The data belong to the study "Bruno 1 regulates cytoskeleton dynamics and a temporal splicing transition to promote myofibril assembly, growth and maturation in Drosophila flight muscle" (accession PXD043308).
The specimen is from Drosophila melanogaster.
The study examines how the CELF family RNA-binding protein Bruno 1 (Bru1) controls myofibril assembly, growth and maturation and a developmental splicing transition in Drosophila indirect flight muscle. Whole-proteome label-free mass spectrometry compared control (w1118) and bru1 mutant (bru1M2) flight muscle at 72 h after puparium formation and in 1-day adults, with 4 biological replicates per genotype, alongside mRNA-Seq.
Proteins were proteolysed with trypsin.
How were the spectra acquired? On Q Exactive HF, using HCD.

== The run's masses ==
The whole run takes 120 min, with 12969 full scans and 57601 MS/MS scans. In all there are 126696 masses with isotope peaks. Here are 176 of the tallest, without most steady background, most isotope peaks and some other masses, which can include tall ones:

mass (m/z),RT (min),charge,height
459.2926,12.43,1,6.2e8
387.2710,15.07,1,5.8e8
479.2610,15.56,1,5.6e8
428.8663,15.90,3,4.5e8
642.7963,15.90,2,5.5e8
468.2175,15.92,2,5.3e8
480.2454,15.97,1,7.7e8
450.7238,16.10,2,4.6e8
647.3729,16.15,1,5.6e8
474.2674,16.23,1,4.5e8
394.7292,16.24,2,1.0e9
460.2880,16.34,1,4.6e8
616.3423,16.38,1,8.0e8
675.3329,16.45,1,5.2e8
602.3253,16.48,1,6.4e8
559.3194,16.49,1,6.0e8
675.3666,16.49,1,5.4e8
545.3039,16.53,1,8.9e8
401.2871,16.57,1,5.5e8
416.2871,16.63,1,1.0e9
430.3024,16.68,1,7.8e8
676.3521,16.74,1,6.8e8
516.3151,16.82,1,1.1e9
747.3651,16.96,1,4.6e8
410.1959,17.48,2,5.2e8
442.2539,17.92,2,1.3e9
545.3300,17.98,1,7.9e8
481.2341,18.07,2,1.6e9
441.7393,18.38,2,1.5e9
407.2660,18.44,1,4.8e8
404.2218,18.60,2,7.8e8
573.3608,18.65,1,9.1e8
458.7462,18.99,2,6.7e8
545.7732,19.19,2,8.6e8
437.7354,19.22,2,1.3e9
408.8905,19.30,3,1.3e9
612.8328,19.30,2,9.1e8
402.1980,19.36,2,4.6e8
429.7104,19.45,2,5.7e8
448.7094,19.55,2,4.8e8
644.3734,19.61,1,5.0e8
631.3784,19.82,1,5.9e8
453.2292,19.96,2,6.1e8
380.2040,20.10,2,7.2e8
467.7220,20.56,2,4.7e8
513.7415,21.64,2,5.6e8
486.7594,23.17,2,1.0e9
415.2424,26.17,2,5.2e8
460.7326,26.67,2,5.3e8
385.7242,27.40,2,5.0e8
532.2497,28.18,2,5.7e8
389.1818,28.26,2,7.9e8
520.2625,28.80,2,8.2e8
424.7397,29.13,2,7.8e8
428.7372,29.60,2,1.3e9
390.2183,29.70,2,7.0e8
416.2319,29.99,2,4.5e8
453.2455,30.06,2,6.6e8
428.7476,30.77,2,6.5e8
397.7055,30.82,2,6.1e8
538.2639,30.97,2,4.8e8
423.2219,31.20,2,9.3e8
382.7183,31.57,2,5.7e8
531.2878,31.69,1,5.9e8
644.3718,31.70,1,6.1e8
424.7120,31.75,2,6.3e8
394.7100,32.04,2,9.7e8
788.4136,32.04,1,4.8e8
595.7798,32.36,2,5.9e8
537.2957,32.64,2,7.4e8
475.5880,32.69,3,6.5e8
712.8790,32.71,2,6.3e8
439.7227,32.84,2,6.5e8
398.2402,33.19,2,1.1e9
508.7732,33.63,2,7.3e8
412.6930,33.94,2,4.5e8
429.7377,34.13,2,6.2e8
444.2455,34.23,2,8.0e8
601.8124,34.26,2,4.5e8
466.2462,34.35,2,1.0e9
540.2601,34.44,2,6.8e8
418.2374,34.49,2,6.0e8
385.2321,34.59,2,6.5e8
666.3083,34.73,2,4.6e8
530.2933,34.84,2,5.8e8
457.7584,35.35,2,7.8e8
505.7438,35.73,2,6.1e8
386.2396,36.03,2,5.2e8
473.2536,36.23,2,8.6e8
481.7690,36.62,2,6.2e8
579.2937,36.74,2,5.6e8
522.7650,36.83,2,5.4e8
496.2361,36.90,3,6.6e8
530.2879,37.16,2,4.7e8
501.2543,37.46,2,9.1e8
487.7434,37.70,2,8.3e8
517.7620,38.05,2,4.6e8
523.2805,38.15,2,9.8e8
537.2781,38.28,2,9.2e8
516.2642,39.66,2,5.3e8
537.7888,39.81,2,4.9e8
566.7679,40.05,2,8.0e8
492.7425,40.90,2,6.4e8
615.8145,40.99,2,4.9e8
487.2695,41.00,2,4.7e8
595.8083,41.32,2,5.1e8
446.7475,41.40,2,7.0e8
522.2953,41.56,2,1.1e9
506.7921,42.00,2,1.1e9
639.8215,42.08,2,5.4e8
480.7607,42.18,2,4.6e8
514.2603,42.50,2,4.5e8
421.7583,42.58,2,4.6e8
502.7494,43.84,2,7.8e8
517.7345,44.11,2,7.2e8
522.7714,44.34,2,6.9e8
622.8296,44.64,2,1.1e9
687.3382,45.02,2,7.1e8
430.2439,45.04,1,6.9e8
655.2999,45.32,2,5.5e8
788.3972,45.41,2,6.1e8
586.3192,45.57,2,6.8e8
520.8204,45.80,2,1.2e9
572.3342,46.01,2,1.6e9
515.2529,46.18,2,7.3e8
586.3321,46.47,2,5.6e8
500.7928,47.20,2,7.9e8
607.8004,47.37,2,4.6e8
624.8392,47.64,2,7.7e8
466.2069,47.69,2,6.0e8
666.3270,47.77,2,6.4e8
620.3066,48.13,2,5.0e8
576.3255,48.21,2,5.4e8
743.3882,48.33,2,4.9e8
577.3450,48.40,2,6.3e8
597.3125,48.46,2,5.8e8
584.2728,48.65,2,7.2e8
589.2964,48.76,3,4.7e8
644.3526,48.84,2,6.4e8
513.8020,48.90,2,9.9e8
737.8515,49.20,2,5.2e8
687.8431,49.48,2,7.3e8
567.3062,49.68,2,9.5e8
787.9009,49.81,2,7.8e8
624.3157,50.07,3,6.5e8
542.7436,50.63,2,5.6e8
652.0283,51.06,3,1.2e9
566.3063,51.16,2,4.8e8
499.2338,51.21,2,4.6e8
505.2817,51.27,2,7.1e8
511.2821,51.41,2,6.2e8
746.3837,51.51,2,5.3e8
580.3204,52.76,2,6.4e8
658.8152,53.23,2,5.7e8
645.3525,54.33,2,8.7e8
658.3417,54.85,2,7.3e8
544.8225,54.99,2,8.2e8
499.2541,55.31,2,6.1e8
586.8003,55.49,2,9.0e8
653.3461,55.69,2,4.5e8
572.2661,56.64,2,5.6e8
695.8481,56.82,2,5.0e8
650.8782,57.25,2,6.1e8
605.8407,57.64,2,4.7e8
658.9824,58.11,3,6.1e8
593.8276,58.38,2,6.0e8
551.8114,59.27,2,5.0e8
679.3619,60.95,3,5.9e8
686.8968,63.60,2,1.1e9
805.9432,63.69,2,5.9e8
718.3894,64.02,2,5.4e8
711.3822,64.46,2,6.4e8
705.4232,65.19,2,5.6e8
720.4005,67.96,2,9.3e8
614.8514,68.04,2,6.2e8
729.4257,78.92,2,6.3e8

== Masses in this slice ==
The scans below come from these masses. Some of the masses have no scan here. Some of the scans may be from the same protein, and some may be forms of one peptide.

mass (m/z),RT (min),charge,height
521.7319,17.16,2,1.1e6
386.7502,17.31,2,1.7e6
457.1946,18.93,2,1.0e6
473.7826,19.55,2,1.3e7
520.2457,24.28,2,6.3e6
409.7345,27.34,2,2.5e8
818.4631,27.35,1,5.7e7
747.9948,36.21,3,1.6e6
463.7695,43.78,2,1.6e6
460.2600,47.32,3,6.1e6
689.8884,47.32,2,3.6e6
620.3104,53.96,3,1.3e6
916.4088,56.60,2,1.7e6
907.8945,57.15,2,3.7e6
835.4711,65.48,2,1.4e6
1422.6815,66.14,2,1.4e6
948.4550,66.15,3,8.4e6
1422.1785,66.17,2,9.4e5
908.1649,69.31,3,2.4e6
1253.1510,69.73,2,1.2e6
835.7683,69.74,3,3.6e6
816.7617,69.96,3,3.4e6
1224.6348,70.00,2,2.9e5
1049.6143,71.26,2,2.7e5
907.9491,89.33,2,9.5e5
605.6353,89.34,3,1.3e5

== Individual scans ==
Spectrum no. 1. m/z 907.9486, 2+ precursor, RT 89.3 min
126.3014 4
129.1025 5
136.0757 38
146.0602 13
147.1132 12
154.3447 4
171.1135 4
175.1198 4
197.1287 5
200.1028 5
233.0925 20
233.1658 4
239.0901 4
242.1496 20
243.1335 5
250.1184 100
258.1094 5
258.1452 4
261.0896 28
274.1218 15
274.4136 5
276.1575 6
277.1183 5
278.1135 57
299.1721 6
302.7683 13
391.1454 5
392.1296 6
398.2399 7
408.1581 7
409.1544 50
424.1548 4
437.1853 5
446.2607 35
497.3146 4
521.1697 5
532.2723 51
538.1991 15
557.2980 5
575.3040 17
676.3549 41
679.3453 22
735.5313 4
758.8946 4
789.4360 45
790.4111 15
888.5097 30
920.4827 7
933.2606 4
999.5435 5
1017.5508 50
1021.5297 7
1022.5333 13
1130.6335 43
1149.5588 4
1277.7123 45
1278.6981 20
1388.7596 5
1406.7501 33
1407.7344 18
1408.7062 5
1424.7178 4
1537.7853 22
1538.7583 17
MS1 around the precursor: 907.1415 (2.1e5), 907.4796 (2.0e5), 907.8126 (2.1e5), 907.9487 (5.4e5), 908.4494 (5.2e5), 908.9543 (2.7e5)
Fragment assignments: y1-H2O at 129.1025 | imm. Y at 136.0757 | y1 at 147.1132 | internal-GL at 171.1135 | internal-LE at 243.1335 | a2 at 250.1184 | y2-H2O at 258.1452 | b2-NH3 at 261.0896 | y2 at 276.1575 | internal-EF at 277.1183 | b2 at 278.1135 | b3-H2O at 391.1454 | b3-NH3 at 392.1296 | internal-MEF at 408.1581 | b3 at 409.1544 | internal-YME at 424.1548 | y4 at 446.2607 | b4-NH3 at 521.1697 | b4 at 538.1991 | y5-H2O at 557.2980 | y5 at 575.3040 | y6 at 676.3549 | y7 at 789.4360 | y8 at 888.5097 | y9-H2O at 999.5435 | y9 at 1017.5508 | y10 at 1130.6335 | y11 at 1277.7123 | y12 at 1406.7501 | y13 at 1537.7853
Possible peptides:
1. NYMEFLEVLTEGLEK | 99%
Source protein: Kazachoc, isoform G (kcc, A0A0B4LGD3)

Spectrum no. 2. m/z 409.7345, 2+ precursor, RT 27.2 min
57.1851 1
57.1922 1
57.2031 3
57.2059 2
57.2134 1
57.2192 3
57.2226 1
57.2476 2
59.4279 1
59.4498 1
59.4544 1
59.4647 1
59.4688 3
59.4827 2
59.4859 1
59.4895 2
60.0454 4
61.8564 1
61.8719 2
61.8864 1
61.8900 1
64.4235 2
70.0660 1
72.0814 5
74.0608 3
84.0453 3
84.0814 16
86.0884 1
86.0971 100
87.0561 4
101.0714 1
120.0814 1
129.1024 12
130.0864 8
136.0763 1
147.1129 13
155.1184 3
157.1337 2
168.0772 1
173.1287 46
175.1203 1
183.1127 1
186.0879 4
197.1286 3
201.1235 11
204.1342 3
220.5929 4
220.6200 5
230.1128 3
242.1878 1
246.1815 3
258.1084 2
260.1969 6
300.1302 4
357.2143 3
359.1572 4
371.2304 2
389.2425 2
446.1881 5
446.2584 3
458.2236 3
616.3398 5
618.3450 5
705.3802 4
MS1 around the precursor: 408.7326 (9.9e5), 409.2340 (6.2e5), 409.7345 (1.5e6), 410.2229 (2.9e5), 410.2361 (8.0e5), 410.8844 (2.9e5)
Fragment assignments: imm. S at 60.0454 | imm. T at 74.0608 | imm. E-H2O at 84.0453 | imm. K-NH3 at 84.0814 | imm. L/I at 86.0971 | imm. Q at 101.0714 | y1-H2O at 129.1024 | y1-NH3 at 130.0864 | y1 at 147.1129 | a2 at 173.1287 | b2-H2O at 183.1127 | b2 at 201.1235 | internal-TQ at 230.1128 | y2-H2O at 242.1878 | internal-QE at 258.1084 | y2 at 260.1969 | internal-TQE at 359.1572 | y3-H2O at 371.2304 | y3 at 389.2425 | internal-STQE at 446.1881 | y5 at 618.3450 | y6 at 705.3802
Possible peptides:
1. LSTQEIK | 95%
Source protein: Cytochrome c oxidase subunit 4 (COX4, Q9VIQ8)

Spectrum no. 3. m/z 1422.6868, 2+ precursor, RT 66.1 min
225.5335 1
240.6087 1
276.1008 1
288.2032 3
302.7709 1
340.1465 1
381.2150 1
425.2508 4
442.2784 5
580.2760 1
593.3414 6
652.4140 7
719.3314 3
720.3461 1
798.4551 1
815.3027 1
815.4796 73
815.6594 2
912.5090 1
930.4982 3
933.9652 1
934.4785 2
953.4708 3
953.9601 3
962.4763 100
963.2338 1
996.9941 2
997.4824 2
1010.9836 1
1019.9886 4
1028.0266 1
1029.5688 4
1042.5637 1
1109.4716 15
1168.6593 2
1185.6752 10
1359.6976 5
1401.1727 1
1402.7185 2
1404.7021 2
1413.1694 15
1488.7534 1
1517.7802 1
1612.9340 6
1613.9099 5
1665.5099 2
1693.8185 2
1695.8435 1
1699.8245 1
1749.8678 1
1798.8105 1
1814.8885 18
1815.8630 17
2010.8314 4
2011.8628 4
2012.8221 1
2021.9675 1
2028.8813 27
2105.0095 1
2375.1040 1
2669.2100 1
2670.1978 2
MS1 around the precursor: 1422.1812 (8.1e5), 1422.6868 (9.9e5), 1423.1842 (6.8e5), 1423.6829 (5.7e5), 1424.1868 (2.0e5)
Fragment assignments: b4-H2O at 381.2150 | y4-NH3 at 425.2508 | y4 at 442.2784 | y6 at 652.4140 | y7-NH3 at 798.4551 | y7 at 815.4796 | y8 at 930.4982 | y16++ at 933.9652 | y17-H2O++ at 953.4708 | y17-NH3++ at 953.9601 | y17++ at 962.4763 | y18-H2O++ at 1010.9836 | y18++ at 1019.9886 | y9 at 1029.5688 | y10-NH3 at 1168.6593 | y10 at 1185.6752 | parent-H2O++ at 1413.1694 | y13-NH3 at 1517.7802 | b18-NH3 at 2011.8628 | b18 at 2028.8813
Possible peptides:
1. EIVGYGWN(deam)GTAC(cam)YADRVDYPLPAVR as its M+1 isotope | 90%
Source protein: Cytochrome c oxidase subunit 4 (COX4, Q9VIQ8)

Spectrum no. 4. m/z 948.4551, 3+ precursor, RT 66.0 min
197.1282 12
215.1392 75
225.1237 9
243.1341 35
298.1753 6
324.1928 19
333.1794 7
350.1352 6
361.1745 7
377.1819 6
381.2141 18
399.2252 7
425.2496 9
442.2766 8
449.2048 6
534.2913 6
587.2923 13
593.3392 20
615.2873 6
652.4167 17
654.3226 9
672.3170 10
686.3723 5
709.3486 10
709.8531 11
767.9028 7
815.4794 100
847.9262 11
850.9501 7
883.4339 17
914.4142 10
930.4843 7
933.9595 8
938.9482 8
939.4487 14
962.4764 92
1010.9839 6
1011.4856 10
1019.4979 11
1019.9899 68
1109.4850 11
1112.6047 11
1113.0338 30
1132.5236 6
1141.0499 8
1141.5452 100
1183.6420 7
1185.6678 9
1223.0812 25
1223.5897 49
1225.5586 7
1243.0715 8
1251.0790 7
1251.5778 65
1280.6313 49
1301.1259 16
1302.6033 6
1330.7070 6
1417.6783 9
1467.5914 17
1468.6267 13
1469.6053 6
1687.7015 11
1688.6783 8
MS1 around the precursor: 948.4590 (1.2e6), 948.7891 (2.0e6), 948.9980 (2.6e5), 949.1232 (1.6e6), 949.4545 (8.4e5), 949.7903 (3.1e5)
Fragment assignments: a2 at 215.1392 | b2-H2O at 225.1237 | b2 at 243.1341 | b3-H2O at 324.1928 | internal-YAD at 350.1352 | internal-VGYG at 377.1819 | b4-H2O at 381.2141 | b4 at 399.2252 | y4-NH3 at 425.2496 | y4 at 442.2766 | y10++ at 593.3392 | y6 at 652.4167 | y12++ at 686.3723 | y13++ at 767.9028 | y7 at 815.4794 | y14++ at 847.9262 | y15++ at 883.4339 | y16++ at 933.9595 | y17++ at 962.4764 | y18-H2O++ at 1010.9839 | y18-NH3++ at 1011.4856 | y18++ at 1019.9899 | y19++ at 1113.0338 | y20-H2O++ at 1132.5236 | y20++ at 1141.5452 | y10 at 1185.6678 | y21++ at 1223.0812 | y21++ iso1 at 1223.5897 | y22-NH3++ at 1243.0715 | y22++ at 1251.5778 | y23++ at 1301.1259
Possible peptides:
1. EIVGYGWN(deam)GTAC(cam)YADRVDYPLPAVR | 99%
Source protein: Cytochrome c oxidase subunit 4 (COX4, Q9VIQ8)

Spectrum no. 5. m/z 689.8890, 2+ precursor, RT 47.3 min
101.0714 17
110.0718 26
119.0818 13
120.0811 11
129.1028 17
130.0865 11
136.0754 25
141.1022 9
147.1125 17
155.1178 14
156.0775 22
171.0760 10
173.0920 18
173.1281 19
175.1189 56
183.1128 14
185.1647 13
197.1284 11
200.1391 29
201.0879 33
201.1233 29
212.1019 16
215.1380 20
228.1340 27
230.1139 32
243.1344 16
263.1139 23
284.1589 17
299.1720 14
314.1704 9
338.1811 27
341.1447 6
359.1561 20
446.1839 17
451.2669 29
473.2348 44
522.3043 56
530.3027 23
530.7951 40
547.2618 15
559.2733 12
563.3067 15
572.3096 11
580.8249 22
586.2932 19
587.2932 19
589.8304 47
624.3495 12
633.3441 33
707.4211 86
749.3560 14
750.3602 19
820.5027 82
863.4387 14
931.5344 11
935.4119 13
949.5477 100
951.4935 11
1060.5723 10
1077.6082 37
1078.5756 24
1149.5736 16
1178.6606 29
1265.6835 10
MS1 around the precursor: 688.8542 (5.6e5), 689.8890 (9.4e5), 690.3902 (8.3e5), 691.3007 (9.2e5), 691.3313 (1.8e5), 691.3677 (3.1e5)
Against scan 2, this peptide measures about 560.31 Da heavier. The peaks in common include scan 2's b2. Moved by the same mass: that scan's y1 to 707.4211 (y5 here), y2 to 820.5027 (y6 here), y3 to 949.5477 (y7 here), y5 to 1178.6606 (y9 here), y6 to 1265.6835 (y10 here).
Fragment assignments: imm. Q at 101.0714 | imm. Y at 136.0754 | a2 at 173.1281 | y1 at 175.1189 | b2-H2O at 183.1128 | b2 at 201.1233 | internal-TQ-H2O at 212.1019 | internal-EI-CO at 215.1380 | internal-TQ at 230.1139 | internal-EI at 243.1344 | b3-H2O at 284.1589 | y2 at 338.1811 | internal-TQE-H2O at 341.1447 | internal-TQE at 359.1561 | y3 at 451.2669 | y4 at 522.3043 | y8-H2O++ at 530.3027 | y8-NH3++ at 530.7951 | b5 at 559.2733 | y9-H2O++ at 580.8249 | y9++ at 589.8304 | y10++ at 633.3441 | y5 at 707.4211 | y6 at 820.5027 | y7-H2O at 931.5344 | y7 at 949.5477 | y8-NH3 at 1060.5723 | y8 at 1077.6082 | y9 at 1178.6606 | y10 at 1265.6835
Possible peptides:
1. LSTQEIK(cam)ALYR | 90%
Source protein: Cytochrome c oxidase subunit 4 (COX4, Q9VIQ8)

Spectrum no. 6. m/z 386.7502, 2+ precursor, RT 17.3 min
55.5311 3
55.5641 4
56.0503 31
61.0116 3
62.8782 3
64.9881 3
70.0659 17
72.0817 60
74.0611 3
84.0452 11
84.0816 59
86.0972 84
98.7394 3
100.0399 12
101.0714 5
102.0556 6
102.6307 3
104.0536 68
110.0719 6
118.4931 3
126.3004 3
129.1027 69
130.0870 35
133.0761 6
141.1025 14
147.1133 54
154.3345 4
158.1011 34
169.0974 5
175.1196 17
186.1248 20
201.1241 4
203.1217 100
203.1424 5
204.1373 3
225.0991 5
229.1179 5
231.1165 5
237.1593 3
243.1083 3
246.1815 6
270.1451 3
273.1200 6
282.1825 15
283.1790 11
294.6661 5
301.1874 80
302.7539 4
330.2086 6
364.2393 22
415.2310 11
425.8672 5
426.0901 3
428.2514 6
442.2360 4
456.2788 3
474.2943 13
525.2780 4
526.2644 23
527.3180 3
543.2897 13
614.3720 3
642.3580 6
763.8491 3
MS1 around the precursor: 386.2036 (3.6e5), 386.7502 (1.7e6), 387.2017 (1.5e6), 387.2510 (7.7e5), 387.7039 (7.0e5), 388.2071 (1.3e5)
Fragment assignments: imm. V at 72.0817 | imm. E-H2O at 84.0452 | imm. K-NH3 at 84.0816 | imm. L/I at 86.0972 | imm. E at 102.0556 | y1-H2O at 129.1027 | y1-NH3 at 130.0870 | y1 at 147.1133 | b2-NH3 at 169.0974 | b2 at 186.1248 | y2 at 246.1815 | b3-NH3 at 282.1825 | b4 at 428.2514 | y4-H2O at 456.2788 | y4 at 474.2943 | b5 at 527.3180
Possible peptides:
1. KGIEVVK | 95%
Source protein: PTB domain-containing adapter protein ced-6 (ced-6, Q7JUY7)

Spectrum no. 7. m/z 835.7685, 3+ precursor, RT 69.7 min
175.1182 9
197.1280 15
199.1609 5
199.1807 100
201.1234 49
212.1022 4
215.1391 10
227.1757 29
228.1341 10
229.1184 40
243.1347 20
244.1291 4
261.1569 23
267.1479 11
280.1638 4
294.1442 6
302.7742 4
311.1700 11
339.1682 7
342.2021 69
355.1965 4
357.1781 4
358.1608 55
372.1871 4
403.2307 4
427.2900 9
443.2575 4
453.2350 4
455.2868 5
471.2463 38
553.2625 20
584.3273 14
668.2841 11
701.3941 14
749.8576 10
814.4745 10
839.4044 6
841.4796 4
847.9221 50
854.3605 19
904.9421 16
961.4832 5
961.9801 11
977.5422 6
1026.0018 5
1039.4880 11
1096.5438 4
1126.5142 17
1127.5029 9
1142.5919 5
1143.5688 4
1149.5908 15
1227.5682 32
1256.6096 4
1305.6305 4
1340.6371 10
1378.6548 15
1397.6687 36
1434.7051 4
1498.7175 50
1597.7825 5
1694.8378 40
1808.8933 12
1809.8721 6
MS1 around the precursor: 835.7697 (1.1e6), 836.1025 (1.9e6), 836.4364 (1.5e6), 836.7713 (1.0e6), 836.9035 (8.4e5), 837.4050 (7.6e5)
Fragment assignments: internal-PV at 197.1280 | a2 at 199.1807 | internal-VT at 201.1234 | internal-NP at 212.1022 | internal-LT at 215.1391 | b2 at 227.1757 | internal-IN at 228.1341 | internal-ID at 229.1184 | internal-LE at 243.1347 | y2-NH3 at 244.1291 | y2 at 261.1569 | internal-NPV at 311.1700 | internal-EIN-H2O at 339.1682 | b3 at 342.2021 | internal-PVTG at 355.1965 | internal-EIN at 357.1781 | internal-DLE at 358.1608 | y3-H2O at 372.1871 | a4 at 427.2900 | b4 at 455.2868 | internal-IDLE at 471.2463 | y4 at 553.2625 | b5 at 584.3273 | y5 at 668.2841 | y12++ at 749.8576 | y14-NH3++ at 839.4044 | y14++ at 847.9221 | y6 at 854.3605 | y15++ at 904.9421 | y16++ at 961.4832 | y16++ iso1 at 961.9801 | y17++ at 1026.0018 | y7 at 1039.4880 | y8 at 1126.5142 | y9 at 1227.5682 | y10 at 1340.6371 | y11 at 1397.6687 | y12 at 1498.7175 | y13 at 1597.7825 | y14 at 1694.8378 | y15 at 1808.8933
Possible peptides:
1. IIDLEINPVTGLTSK(cam)WDYENK | 90%
Source protein: Cytochrome c oxidase subunit 4 (COX4, Q9VIQ8)

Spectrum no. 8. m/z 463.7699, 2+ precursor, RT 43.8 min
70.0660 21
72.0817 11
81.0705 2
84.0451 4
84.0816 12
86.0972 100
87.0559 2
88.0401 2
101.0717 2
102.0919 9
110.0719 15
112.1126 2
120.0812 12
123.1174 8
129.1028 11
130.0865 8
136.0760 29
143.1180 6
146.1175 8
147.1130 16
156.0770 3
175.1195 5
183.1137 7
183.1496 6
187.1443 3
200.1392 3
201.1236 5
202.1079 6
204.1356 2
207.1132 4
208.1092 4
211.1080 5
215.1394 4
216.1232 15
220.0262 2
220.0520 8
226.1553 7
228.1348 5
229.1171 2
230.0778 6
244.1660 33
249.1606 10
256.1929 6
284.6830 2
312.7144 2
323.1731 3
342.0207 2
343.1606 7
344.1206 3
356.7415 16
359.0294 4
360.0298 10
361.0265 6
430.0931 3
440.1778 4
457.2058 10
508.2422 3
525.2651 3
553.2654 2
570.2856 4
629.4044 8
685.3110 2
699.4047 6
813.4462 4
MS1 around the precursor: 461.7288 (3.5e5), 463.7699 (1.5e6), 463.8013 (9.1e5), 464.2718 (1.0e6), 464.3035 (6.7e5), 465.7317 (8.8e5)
Fragment assignments: imm. P at 70.0660 | imm. K-NH3 at 84.0816 | imm. L/I at 86.0972 | imm. N at 87.0559 | imm. D at 88.0401 | y1-H2O at 129.1028 | y1-NH3 at 130.0865 | y1 at 147.1130 | a2 at 200.1392 | b2-NH3 at 211.1080 | y2-H2O at 226.1553 | b2 at 228.1348 | internal-ND at 230.0778 | y2 at 244.1660 | b3 at 343.1606 | internal-NDN at 344.1206 | b4-NH3 at 440.1778 | b4 at 457.2058 | b5-NH3 at 553.2654 | b5 at 570.2856 | y6 at 699.4047 | y7 at 813.4462
Possible peptides:
1. LNDNLLPK | 99%
Source protein: Kazachoc, isoform G (kcc, A0A0B4LGD3)

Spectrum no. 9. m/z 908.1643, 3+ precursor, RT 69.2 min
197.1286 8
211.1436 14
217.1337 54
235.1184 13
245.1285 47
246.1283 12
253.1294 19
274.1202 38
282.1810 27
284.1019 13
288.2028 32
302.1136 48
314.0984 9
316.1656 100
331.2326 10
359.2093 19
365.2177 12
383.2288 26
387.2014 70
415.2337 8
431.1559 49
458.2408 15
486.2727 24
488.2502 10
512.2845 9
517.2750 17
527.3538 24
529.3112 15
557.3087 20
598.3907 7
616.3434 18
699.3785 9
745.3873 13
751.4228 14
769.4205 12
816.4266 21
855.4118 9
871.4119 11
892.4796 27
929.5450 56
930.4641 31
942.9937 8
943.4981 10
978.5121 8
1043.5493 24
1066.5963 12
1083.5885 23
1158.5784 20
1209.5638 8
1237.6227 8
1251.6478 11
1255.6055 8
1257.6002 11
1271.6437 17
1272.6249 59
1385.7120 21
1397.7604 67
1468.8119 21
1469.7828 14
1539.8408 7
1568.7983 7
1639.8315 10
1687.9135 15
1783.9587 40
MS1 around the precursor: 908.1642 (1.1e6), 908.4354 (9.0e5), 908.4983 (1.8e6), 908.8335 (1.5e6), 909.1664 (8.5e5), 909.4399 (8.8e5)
Fragment assignments: internal-API at 282.1810 | internal-APF at 316.1656 | y3 at 331.2326 | internal-PIAT at 383.2288 | internal-APFA at 387.2014 | b4 at 415.2337 | b5 at 486.2727 | y5 at 527.3538 | a6 at 529.3112 | b6 at 557.3087 | y6 at 598.3907 | y13++ at 699.3785 | y17++ at 892.4796 | y9 at 929.5450 | y18++ at 942.9937 | y18++ iso1 at 943.4981 | y19++ at 978.5121 | y10 at 1066.5963 | y21++ at 1083.5885 | y13 at 1397.7604 | y14 at 1468.8119 | y15 at 1539.8408 | y17 at 1783.9587
Possible peptides:
1. VAPFAAPIATPFAAPYAHPYAAPVLAK | 99%
Source protein: Uncharacterized protein (Dmel\CG14095, Q9VVZ4)

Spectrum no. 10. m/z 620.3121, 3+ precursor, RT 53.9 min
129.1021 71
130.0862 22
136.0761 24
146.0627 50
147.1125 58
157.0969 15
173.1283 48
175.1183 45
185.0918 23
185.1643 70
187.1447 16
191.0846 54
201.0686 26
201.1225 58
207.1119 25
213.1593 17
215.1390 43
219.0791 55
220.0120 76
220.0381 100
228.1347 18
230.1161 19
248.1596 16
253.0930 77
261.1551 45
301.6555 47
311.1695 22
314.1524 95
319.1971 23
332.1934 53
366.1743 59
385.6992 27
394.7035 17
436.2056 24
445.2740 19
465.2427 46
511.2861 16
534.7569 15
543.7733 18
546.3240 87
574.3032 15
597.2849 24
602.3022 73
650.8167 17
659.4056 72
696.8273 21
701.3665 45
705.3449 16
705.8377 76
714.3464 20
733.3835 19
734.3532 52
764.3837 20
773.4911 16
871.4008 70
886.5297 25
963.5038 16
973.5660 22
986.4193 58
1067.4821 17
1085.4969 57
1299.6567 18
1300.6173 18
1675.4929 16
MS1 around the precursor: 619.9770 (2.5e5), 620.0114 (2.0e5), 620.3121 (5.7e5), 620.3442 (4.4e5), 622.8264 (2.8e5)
Fragment assignments: y1-H2O at 129.1021 | y1-NH3 at 130.0862 | imm. Y at 136.0761 | y1 at 147.1125 | a2 at 191.0846 | b2-H2O at 201.0686 | b2 at 219.0791 | y2 at 248.1596 | b3-H2O at 314.1524 | y3 at 319.1971 | y7++ at 436.2056 | internal-IVDH at 465.2427 | y5 at 597.2849 | y12-H2O++ at 705.3449 | y12-NH3++ at 705.8377 | y12++ at 714.3464 | y7 at 871.4008 | y8 at 986.4193 | y9-H2O at 1067.4821 | y9 at 1085.4969
Possible peptides:
1. MSLVQTIVDHHYDATK as its M+1 isotope | 99%
Source protein: Kazachoc, isoform G (kcc, A0A0B4LGD3)

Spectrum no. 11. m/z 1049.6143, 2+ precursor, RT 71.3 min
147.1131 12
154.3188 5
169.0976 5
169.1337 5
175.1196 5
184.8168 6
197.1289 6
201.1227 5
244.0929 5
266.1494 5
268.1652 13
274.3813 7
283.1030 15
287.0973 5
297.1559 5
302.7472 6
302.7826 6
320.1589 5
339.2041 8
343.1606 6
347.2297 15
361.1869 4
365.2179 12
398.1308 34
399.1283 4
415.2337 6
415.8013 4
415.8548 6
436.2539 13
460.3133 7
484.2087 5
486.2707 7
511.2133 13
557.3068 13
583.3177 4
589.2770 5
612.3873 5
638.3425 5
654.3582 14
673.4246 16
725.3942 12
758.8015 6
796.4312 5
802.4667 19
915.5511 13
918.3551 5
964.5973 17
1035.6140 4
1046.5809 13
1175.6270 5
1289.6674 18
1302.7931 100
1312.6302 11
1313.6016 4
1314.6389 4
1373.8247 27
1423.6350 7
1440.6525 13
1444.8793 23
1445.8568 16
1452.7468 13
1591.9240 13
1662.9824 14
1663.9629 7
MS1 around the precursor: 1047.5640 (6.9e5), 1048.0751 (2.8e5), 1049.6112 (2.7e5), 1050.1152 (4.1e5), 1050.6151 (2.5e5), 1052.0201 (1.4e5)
Fragment assignments: b2 at 169.0976 | y1 at 175.1196 | internal-PAP at 266.1494 | internal-APV at 268.1652 | internal-APVA at 339.2041 | internal-AFAA at 361.1869 | internal-PAPV at 365.2179 | internal-PVAF at 415.2337 | b5 at 436.2539 | internal-PVAFA at 486.2707 | internal-PVAFAA at 557.3068 | y5 at 612.3873 | b7 at 654.3582 | b8 at 725.3942 | b9 at 796.4312 | y9 at 964.5973 | y10 at 1035.6140 | y13 at 1302.7931 | y14 at 1373.8247 | y15 at 1444.8793 | y16 at 1591.9240 | y17 at 1662.9824
Possible peptides:
1. APAPVAFAAPVAAPLAAPILNR | 90%
Source protein: Uncharacterized protein (Dmel\CG14095, Q9VVZ4)

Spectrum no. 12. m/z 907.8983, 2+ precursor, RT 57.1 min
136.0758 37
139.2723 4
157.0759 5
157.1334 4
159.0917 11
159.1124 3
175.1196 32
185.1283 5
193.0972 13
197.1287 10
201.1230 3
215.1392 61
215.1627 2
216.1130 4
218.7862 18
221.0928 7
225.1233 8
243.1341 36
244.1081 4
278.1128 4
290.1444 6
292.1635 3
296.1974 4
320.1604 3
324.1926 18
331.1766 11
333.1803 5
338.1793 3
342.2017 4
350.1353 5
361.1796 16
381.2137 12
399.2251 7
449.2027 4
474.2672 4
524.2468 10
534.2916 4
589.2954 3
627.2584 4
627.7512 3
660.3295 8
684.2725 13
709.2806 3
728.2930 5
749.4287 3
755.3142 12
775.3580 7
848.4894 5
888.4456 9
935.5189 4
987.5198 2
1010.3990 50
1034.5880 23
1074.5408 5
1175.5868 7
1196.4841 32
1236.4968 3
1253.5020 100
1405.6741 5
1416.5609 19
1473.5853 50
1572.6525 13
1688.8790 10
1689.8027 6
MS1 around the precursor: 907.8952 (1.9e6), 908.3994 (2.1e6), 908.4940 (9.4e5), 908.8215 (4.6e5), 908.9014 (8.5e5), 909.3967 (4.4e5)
Relative to scan 4, the neutral mass is about 1028.56 Da lighter. Shared peaks include scan 4's b2 and b4. Moved by the same mass, divided by the ion's charge: scan 4's y20++ to 627.2584 (y11++ here).
Fragment assignments: imm. Y at 136.0758 | imm. W at 159.0917 | y1 at 175.1196 | internal-GY-CO at 193.0972 | a2 at 215.1392 | internal-GW-CO at 216.1130 | internal-GY at 221.0928 | b2-H2O at 225.1233 | b2 at 243.1341 | internal-GW at 244.1081 | internal-GYG at 278.1128 | y2 at 290.1444 | internal-VGY at 320.1604 | b3-H2O at 324.1926 | b3 at 342.2017 | internal-YAD at 350.1353 | y3 at 361.1796 | b4-H2O at 381.2137 | b4 at 399.2251 | y4 at 524.2468 | y11++ at 627.2584 | y5 at 684.2725 | y13-H2O++ at 728.2930 | y6 at 755.3142 | y9 at 1010.3990 | y10 at 1196.4841 | y11 at 1253.5020 | y12 at 1416.5609 | y13 at 1473.5853 | y14 at 1572.6525
Possible peptides:
1. EIVGYGWN(-nh3)GTAC(cam)YADR | 70%
Source protein: Cytochrome c oxidase subunit 4 (COX4, Q9VIQ8), if the peptide is right

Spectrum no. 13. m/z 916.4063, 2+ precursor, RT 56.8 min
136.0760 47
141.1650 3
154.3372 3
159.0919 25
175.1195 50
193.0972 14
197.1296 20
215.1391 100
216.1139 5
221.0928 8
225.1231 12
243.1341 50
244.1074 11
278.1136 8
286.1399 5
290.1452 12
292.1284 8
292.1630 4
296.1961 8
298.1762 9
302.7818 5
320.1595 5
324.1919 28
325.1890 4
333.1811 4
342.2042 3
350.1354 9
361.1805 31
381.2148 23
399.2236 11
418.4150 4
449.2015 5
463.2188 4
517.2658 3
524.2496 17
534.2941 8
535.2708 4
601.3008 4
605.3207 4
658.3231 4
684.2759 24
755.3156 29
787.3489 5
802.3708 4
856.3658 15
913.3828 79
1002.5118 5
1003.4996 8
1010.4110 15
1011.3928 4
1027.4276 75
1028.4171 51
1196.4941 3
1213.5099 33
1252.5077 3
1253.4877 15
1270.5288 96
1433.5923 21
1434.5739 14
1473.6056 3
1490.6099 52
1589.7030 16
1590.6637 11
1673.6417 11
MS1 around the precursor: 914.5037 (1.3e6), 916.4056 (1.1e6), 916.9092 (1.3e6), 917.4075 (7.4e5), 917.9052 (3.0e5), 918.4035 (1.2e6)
Fragment assignments: imm. Y at 136.0760 | imm. W at 159.0919 | y1 at 175.1195 | internal-GY-CO at 193.0972 | a2 at 215.1391 | internal-GW-CO at 216.1139 | internal-GY at 221.0928 | b2-H2O at 225.1231 | b2 at 243.1341 | internal-GW at 244.1074 | internal-GYG at 278.1136 | y2 at 290.1452 | internal-VGY at 320.1595 | b3-H2O at 324.1919 | b3 at 342.2042 | internal-YAD at 350.1354 | y3 at 361.1805 | b4-H2O at 381.2148 | b4 at 399.2236 | y4 at 524.2496 | b6-H2O at 601.3008 | y5 at 684.2759 | y6 at 755.3156 | y7 at 856.3658 | y8 at 913.3828 | y9-NH3 at 1010.4110 | y9 at 1027.4276 | y10-NH3 at 1196.4941 | y10 at 1213.5099 | y11-H2O at 1252.5077 | y11-NH3 at 1253.4877 | y11 at 1270.5288 | y12 at 1433.5923 | y13-NH3 at 1473.6056 | y13 at 1490.6099 | y14 at 1589.7030
Possible peptides:
1. EIVGYGWNGTAC(cam)YADR | 99%
Source protein: Cytochrome c oxidase subunit 4 (COX4, Q9VIQ8)

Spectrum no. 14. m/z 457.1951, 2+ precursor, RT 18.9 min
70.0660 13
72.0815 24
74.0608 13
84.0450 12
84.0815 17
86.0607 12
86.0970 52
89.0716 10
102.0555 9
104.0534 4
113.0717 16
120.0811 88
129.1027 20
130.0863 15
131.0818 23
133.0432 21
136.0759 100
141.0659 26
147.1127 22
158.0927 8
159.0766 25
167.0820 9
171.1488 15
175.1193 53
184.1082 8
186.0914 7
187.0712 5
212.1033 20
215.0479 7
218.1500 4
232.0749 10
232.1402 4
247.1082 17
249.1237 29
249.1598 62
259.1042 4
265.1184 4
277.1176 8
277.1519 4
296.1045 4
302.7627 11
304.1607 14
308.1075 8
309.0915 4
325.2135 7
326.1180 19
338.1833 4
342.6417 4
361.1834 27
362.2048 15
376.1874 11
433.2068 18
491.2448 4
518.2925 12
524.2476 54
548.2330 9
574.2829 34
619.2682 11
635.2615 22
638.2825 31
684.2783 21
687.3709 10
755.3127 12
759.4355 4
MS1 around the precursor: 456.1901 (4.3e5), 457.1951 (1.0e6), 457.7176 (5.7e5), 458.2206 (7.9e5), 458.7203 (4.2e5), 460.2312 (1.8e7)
Relative to scan 13, this peptide measures about 918.42 Da lighter. The peaks in common include scan 13's y1, y3, y4, y5 and y6.
Fragment assignments: imm. T at 74.0608 | a2 at 131.0818 | imm. C(cam) at 133.0432 | imm. Y at 136.0759 | b2-H2O at 141.0659 | y1-NH3 at 158.0927 | b2 at 159.0766 | y1 at 175.1193 | b3-H2O at 212.1033 | y5++ at 342.6417 | y3 at 361.1834 | y4 at 524.2476 | y5 at 684.2783 | y6 at 755.3127
Possible peptides:
1. GTAC(cam)YADR | 99%
Source protein: Cytochrome c oxidase subunit 4 (COX4, Q9VIQ8)

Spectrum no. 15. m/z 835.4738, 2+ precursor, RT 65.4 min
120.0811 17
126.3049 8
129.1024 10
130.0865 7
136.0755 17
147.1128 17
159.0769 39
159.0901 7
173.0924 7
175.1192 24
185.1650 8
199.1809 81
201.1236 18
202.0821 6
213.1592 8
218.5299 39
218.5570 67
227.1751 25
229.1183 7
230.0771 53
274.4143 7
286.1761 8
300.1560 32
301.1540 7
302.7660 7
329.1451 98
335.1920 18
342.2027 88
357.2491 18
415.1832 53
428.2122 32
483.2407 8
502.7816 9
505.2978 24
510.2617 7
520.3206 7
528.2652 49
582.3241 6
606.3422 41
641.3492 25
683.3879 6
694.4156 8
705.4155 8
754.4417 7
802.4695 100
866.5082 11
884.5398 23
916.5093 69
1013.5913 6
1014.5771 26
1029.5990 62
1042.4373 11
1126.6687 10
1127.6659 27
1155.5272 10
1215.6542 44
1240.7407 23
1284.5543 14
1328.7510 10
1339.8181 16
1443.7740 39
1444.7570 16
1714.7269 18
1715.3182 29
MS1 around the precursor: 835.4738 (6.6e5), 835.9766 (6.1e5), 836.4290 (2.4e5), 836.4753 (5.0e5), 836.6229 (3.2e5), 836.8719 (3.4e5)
Relative to scan 7, this peptide measures about 835.35 Da lighter. The peaks in common include scan 7's b2 and b3. Shifted by that mass: that scan's y10 to 505.2978 (y5 here).
Fragment assignments: y1-H2O at 129.1024 | y1-NH3 at 130.0865 | y1 at 147.1128 | internal-TG at 159.0769 | a2 at 199.1809 | internal-VT at 201.1236 | b2 at 227.1751 | internal-ID at 229.1183 | internal-LE(cam) at 300.1560 | y3 at 335.1920 | b3 at 342.2027 | internal-DLE(cam) at 415.1832 | y5 at 505.2978 | internal-IDLE(cam) at 528.2652 | y6 at 606.3422 | b5 at 641.3492 | y7 at 705.4155 | b6 at 754.4417 | y8 at 802.4695 | y9 at 916.5093 | y10 at 1029.5990 | y11 at 1215.6542 | y12 at 1328.7510 | y13 at 1443.7740
Possible peptides:
1. IIDLE(cam)INPVTGLTSK | 90%
Source protein: Cytochrome c oxidase subunit 4 (COX4, Q9VIQ8)

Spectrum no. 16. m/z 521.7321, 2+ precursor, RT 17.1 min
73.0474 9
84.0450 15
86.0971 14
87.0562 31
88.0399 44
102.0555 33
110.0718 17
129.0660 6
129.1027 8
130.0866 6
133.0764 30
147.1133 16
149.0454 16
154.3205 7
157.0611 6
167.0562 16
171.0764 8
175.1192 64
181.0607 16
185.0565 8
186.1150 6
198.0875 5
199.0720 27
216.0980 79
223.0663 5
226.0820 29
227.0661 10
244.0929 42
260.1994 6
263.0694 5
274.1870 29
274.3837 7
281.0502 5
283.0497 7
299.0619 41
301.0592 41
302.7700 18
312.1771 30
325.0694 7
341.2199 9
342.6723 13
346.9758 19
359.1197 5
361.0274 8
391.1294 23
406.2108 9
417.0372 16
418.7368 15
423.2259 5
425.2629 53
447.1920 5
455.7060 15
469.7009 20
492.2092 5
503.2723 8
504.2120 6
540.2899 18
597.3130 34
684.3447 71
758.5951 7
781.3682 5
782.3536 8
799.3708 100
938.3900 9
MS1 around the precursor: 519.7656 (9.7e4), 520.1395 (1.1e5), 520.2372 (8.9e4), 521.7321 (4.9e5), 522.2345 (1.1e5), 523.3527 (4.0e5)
Fragment assignments: imm. E-H2O at 84.0450 | imm. L/I at 86.0971 | a1 at 87.0562 | imm. D at 88.0399 | imm. E at 102.0555 | imm. H at 110.0718 | y1 at 175.1192 | a2 at 216.0980 | b2-H2O at 226.0820 | b2-NH3 at 227.0661 | b2 at 244.0929 | y2 at 312.1771 | y6++ at 342.6723 | b3 at 359.1197 | y3 at 425.2629 | y8-H2O++ at 455.7060 | y4 at 540.2899 | y5 at 597.3130 | y6 at 684.3447 | y7-H2O at 781.3682 | y7 at 799.3708
Possible peptides:
1. NEDSGDIHR | 99%
Source protein: Kazachoc, isoform G (kcc, A0A0B4LGD3)

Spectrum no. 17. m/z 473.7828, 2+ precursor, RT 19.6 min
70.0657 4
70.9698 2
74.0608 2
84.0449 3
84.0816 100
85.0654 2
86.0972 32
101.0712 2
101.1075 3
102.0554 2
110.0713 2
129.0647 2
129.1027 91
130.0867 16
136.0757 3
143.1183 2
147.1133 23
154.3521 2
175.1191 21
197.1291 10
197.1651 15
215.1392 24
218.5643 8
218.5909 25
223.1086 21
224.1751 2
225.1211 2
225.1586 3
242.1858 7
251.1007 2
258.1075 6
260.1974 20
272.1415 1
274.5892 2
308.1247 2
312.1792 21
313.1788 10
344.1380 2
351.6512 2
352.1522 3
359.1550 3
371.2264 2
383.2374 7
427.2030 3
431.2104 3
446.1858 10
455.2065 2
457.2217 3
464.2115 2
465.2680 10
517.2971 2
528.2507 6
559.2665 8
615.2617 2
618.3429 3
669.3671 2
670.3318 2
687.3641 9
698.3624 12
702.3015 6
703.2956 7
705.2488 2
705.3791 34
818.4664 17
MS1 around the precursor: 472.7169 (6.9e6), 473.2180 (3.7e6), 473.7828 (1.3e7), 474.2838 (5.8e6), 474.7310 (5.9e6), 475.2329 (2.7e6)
Against scan 2, this peptide measures about 128.10 Da heavier. Recurring here: scan 2's y1, y2, y5 and y6.
Fragment assignments: imm. T at 74.0608 | imm. E-H2O at 84.0449 | imm. K-NH3 at 84.0816 | imm. L/I at 86.0972 | imm. Q at 101.0712 | a1 at 101.1075 | imm. E at 102.0554 | y1-H2O at 129.1027 | y1-NH3 at 130.0867 | y1 at 147.1133 | b2-H2O at 224.1751 | b2-NH3 at 225.1586 | b2 at 242.1858 | y2 at 260.1974 | internal-TQE at 359.1550 | y3-H2O at 371.2264 | internal-STQE at 446.1858 | parent-NH3++ at 465.2680 | y4 at 517.2971 | y5 at 618.3429 | b6-H2O at 669.3671 | b6-NH3 at 670.3318 | b6 at 687.3641 | y6 at 705.3791 | y7 at 818.4664
Possible peptides:
1. KLSTQEIK | 99%
Source protein: Cytochrome c oxidase subunit 4 (COX4, Q9VIQ8)

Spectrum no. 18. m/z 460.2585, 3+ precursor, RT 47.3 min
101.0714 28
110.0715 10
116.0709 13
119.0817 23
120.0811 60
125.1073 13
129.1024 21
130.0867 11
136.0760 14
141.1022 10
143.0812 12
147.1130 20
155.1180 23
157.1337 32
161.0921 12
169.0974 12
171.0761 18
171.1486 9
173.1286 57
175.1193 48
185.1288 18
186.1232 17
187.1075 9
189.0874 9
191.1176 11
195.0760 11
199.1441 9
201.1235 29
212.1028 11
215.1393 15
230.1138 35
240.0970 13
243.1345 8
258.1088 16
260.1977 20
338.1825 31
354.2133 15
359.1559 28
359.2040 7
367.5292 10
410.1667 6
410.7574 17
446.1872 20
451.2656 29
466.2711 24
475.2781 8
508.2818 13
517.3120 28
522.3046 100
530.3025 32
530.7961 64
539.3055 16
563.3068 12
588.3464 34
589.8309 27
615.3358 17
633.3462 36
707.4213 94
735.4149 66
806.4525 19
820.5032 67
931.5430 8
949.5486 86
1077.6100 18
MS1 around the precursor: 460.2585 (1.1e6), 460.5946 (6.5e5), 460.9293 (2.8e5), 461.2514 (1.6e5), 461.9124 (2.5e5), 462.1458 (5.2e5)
Same neutral mass as scan 5, in a different charge state and at about the same time. The peaks in common include scan 5's y3, y4, y5, y6, y7, y8, y9++ and y10++.
Fragment assignments: imm. Q at 101.0714 | imm. Y at 136.0760 | internal-AL-CO at 157.1337 | internal-ST-CO at 161.0921 | internal-ST-H2O at 171.0761 | a2 at 173.1286 | y1 at 175.1193 | internal-AL at 185.1288 | internal-ST at 189.0874 | b2 at 201.1235 | internal-TQ-H2O at 212.1028 | internal-EI-CO at 215.1393 | internal-TQ at 230.1138 | internal-QE-H2O at 240.0970 | internal-EI at 243.1345 | internal-QE at 258.1088 | y2 at 338.1825 | y5++ at 354.2133 | internal-TQE at 359.1559 | y6++ at 410.7574 | internal-STQE at 446.1872 | y3 at 451.2656 | y7-H2O++ at 466.2711 | y7++ at 475.2781 | y4 at 522.3046 | y8-H2O++ at 530.3025 | y8-NH3++ at 530.7961 | y8++ at 539.3055 | y9++ at 589.8309 | y10++ at 633.3462 | y5 at 707.4213 | y6 at 820.5032 | y7-H2O at 931.5430 | y7 at 949.5486 | y8 at 1077.6100
Possible peptides:
1. LSTQEIK(cam)ALYR | 90%
Source protein: Cytochrome c oxidase subunit 4 (COX4, Q9VIQ8)

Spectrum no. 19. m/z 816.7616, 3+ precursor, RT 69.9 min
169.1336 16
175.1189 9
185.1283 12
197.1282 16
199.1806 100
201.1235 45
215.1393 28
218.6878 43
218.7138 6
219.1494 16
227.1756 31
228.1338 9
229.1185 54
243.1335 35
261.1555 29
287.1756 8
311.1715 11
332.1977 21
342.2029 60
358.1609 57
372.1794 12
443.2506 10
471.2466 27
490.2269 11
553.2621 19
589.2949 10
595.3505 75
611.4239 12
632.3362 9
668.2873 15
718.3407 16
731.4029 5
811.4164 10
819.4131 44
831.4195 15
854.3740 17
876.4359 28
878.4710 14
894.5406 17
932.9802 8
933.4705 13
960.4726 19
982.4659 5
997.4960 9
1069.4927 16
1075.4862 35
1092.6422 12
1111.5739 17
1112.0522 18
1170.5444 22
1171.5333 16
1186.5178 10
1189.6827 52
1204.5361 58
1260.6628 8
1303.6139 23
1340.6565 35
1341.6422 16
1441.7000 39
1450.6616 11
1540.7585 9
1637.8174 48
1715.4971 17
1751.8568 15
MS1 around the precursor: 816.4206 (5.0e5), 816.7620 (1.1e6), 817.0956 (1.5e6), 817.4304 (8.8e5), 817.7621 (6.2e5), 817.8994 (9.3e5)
Against scan 7, the neutral mass is about 57.02 Da lighter. Shared peaks include scan 7's b2, b3, y2, y4, y5 and y6. Shifted by that mass: that scan's y7 to 982.4659, y8 to 1069.4927, y9 to 1170.5444, y11 to 1340.6565, y12 to 1441.7000.
Fragment assignments: a2 at 199.1806 | b2 at 227.1756 | y2 at 261.1555 | internal-NPV at 311.1715 | b3 at 342.2029 | internal-DLE at 358.1609 | internal-IDLE at 471.2466 | y4 at 553.2621 | y5 at 668.2873 | y14++ at 819.4131 | y6 at 854.3740 | y15++ at 876.4359 | y16++ at 932.9802 | y7 at 982.4659 | y17++ at 997.4960 | y8 at 1069.4927 | y9 at 1170.5444 | y11 at 1340.6565 | y12 at 1441.7000 | y13 at 1540.7585 | y14 at 1637.8174 | y15 at 1751.8568
Possible peptides:
1. IIDLEINPVTGLTSKWDYENK | 99%
Source protein: Cytochrome c oxidase subunit 4 (COX4, Q9VIQ8)

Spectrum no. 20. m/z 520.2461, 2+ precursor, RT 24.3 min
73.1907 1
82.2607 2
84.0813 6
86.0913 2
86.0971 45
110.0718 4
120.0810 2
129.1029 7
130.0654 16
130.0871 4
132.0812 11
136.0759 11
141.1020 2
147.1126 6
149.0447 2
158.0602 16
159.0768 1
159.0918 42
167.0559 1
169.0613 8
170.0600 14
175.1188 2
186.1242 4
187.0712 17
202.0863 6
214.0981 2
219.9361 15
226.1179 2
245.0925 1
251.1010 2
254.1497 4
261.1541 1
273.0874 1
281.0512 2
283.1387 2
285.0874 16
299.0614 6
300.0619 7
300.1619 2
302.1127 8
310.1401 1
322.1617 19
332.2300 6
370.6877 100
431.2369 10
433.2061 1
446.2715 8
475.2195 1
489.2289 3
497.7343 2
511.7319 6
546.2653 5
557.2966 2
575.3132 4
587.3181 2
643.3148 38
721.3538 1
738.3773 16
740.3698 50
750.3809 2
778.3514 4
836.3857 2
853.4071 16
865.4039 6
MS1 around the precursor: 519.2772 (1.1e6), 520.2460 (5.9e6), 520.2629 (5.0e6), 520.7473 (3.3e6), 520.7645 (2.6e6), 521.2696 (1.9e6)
Fragment assignments: imm. K-NH3 at 84.0813 | y1-H2O at 129.1029 | y1-NH3 at 130.0871 | imm. Y at 136.0759 | y1 at 147.1126 | imm. W at 159.0918 | b2 at 302.1127 | y2 at 332.2300 | y3 at 446.2715 | parent-NH3++ at 511.7319 | y4 at 575.3132 | y5-NH3 at 721.3538 | y5 at 738.3773 | y6 at 853.4071
Possible peptides:
1. WDYENK(cam)K | 75%
Source protein: Cytochrome c oxidase subunit 4 (COX4, Q9VIQ8), if the peptide is right

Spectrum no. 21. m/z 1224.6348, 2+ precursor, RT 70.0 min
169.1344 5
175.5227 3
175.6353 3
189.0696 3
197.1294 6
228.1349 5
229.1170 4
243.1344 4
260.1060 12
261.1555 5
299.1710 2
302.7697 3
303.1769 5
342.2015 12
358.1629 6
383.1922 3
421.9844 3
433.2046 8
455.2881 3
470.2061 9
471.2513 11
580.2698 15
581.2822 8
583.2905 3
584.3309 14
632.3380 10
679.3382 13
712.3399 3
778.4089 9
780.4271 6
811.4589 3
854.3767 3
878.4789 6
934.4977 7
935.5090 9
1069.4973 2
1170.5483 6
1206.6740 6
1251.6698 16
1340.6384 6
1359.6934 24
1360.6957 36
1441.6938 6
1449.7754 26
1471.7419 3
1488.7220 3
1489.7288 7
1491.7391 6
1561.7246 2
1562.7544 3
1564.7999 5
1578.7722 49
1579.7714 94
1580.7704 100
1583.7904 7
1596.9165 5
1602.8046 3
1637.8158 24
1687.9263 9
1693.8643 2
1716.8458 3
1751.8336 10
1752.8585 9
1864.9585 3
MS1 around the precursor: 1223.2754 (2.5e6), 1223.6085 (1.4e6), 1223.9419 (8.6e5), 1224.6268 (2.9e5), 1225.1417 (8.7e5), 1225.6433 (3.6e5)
The same neutral mass as scan 19, at another charge and at about the same time. Recurring here: scan 19's y2, y6, y8, y9, y11, y12, y14 and y15.
Fragment assignments: y2 at 261.1555 | b3 at 342.2015 | b4 at 455.2881 | b5 at 584.3309 | y12-H2O++ at 712.3399 | b7 at 811.4589 | y6 at 854.3767 | y8 at 1069.4973 | y9 at 1170.5483 | y11 at 1340.6384 | y12 at 1441.6938 | b14-NH3 at 1449.7754 | y14 at 1637.8158 | y15 at 1751.8336 | y16 at 1864.9585
Possible peptides:
1. IIDLEINPVTGLTSKWDYENK | 99%
Source protein: Cytochrome c oxidase subunit 4 (COX4, Q9VIQ8)

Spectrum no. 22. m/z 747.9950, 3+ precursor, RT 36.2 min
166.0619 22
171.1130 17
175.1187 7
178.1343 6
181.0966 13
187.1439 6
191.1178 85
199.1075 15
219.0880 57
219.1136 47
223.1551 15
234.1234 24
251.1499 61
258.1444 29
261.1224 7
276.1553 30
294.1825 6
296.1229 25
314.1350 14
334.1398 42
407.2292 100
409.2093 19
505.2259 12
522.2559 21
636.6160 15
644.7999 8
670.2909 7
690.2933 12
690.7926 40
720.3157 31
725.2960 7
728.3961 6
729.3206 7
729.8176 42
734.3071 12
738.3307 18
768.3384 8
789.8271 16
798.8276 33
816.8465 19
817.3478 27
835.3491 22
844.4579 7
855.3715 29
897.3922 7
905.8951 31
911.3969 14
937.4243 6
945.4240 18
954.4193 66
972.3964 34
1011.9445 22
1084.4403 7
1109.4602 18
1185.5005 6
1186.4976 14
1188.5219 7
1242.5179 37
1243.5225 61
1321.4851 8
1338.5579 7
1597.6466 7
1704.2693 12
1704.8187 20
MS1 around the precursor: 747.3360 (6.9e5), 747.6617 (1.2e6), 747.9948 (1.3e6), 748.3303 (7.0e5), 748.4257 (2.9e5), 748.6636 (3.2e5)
Fragment assignments: internal-PT-CO at 171.1130 | internal-PT-H2O at 181.0966 | a2 at 191.1178 | internal-PT at 199.1075 | b2 at 219.1136 | y2-H2O at 258.1444 | y2 at 276.1553 | internal-DPT-H2O at 296.1229 | internal-DPT at 314.1350 | b3 at 334.1398 | y4 at 505.2259 | y16+++ at 636.6160 | y6 at 720.3157 | y12-H2O++ at 725.2960 | y12++ at 734.3071 | y13-H2O++ at 789.8271 | y13++ at 798.8276 | y7 at 835.3491 | y14++ at 855.3715 | y15++ at 905.8951 | y16-H2O++ at 945.4240 | y16++ at 954.4193 | y8 at 972.3964 | y17++ at 1011.9445 | y9 at 1109.4602 | y11 at 1338.5579
Possible peptides:
1. FADPTIEETQHHDSQNDEK as its M+1 isotope | 99%
Source protein: Kazachoc, isoform G (kcc, A0A0B4LGD3)

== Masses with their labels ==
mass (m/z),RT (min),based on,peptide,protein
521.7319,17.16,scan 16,NEDSGDIHR,kcc
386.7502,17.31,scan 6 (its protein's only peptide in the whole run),KGIEVVK,ced-6 (rests on one peptide)
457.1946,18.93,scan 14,GTAC(cam)YADR,COX4
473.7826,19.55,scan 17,KLSTQEIK,COX4
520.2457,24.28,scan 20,WDYENK(cam)K (uncertain),"COX4, if the peptide is right"
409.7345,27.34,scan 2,LSTQEIK,COX4
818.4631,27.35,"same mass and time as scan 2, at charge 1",LSTQEIK,COX4
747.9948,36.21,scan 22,FADPTIEETQHHDSQNDEK as its M+1 isotope,kcc
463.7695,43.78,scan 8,LNDNLLPK,kcc
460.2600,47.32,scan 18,LSTQEIK(cam)ALYR,COX4
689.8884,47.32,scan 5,LSTQEIK(cam)ALYR,COX4
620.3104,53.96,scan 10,MSLVQTIVDHHYDATK as its M+1 isotope,kcc
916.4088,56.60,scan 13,EIVGYGWNGTAC(cam)YADR,COX4
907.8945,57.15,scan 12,EIVGYGWN(-nh3)GTAC(cam)YADR (uncertain),"COX4, if the peptide is right"
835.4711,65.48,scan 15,IIDLE(cam)INPVTGLTSK,COX4
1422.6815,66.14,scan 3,EIVGYGWN(deam)GTAC(cam)YADRVDYPLPAVR as its M+1 isotope,COX4
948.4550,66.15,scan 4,EIVGYGWN(deam)GTAC(cam)YADRVDYPLPAVR,COX4
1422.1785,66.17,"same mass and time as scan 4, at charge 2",EIVGYGWN(deam)GTAC(cam)YADRVDYPLPAVR,COX4
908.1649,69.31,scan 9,VAPFAAPIATPFAAPYAHPYAAPVLAK,Uncharacterized protein (Q9VVZ4)
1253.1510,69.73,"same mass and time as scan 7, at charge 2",IIDLEINPVTGLTSK(cam)WDYENK,COX4
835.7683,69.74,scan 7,IIDLEINPVTGLTSK(cam)WDYENK,COX4
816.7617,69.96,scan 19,IIDLEINPVTGLTSKWDYENK,COX4
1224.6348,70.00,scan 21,IIDLEINPVTGLTSKWDYENK,COX4
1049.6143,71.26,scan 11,APAPVAFAAPVAAPLAAPILNR,Uncharacterized protein (Q9VVZ4)
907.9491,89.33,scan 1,NYMEFLEVLTEGLEK,kcc
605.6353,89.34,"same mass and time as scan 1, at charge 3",NYMEFLEVLTEGLEK,kcc

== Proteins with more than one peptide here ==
- Scans 1, 8, 10, 16 and 22: 5 peptides of Kazachoc, isoform G (kcc, A0A0B4LGD3). These scans cover residues 29-37, 660-667, 923-938, 945-963 and 1047-1061 of its 1077 residues.
- Scans 2, 3, 4, 5, 7, 13, 14, 15, 17, 18, 19 and 21: 8 peptides of Cytochrome c oxidase subunit 4 (COX4, Q9VIQ8). These scans cover residues 40-64, 85-96 and 158-178 of its 182 residues. Scans 12 and 20 may belong here too.
- Scans 9 and 11: 2 peptides of Uncharacterized protein (Dmel\CG14095, Q9VVZ4). These scans cover residues 94-142 of its 162 residues.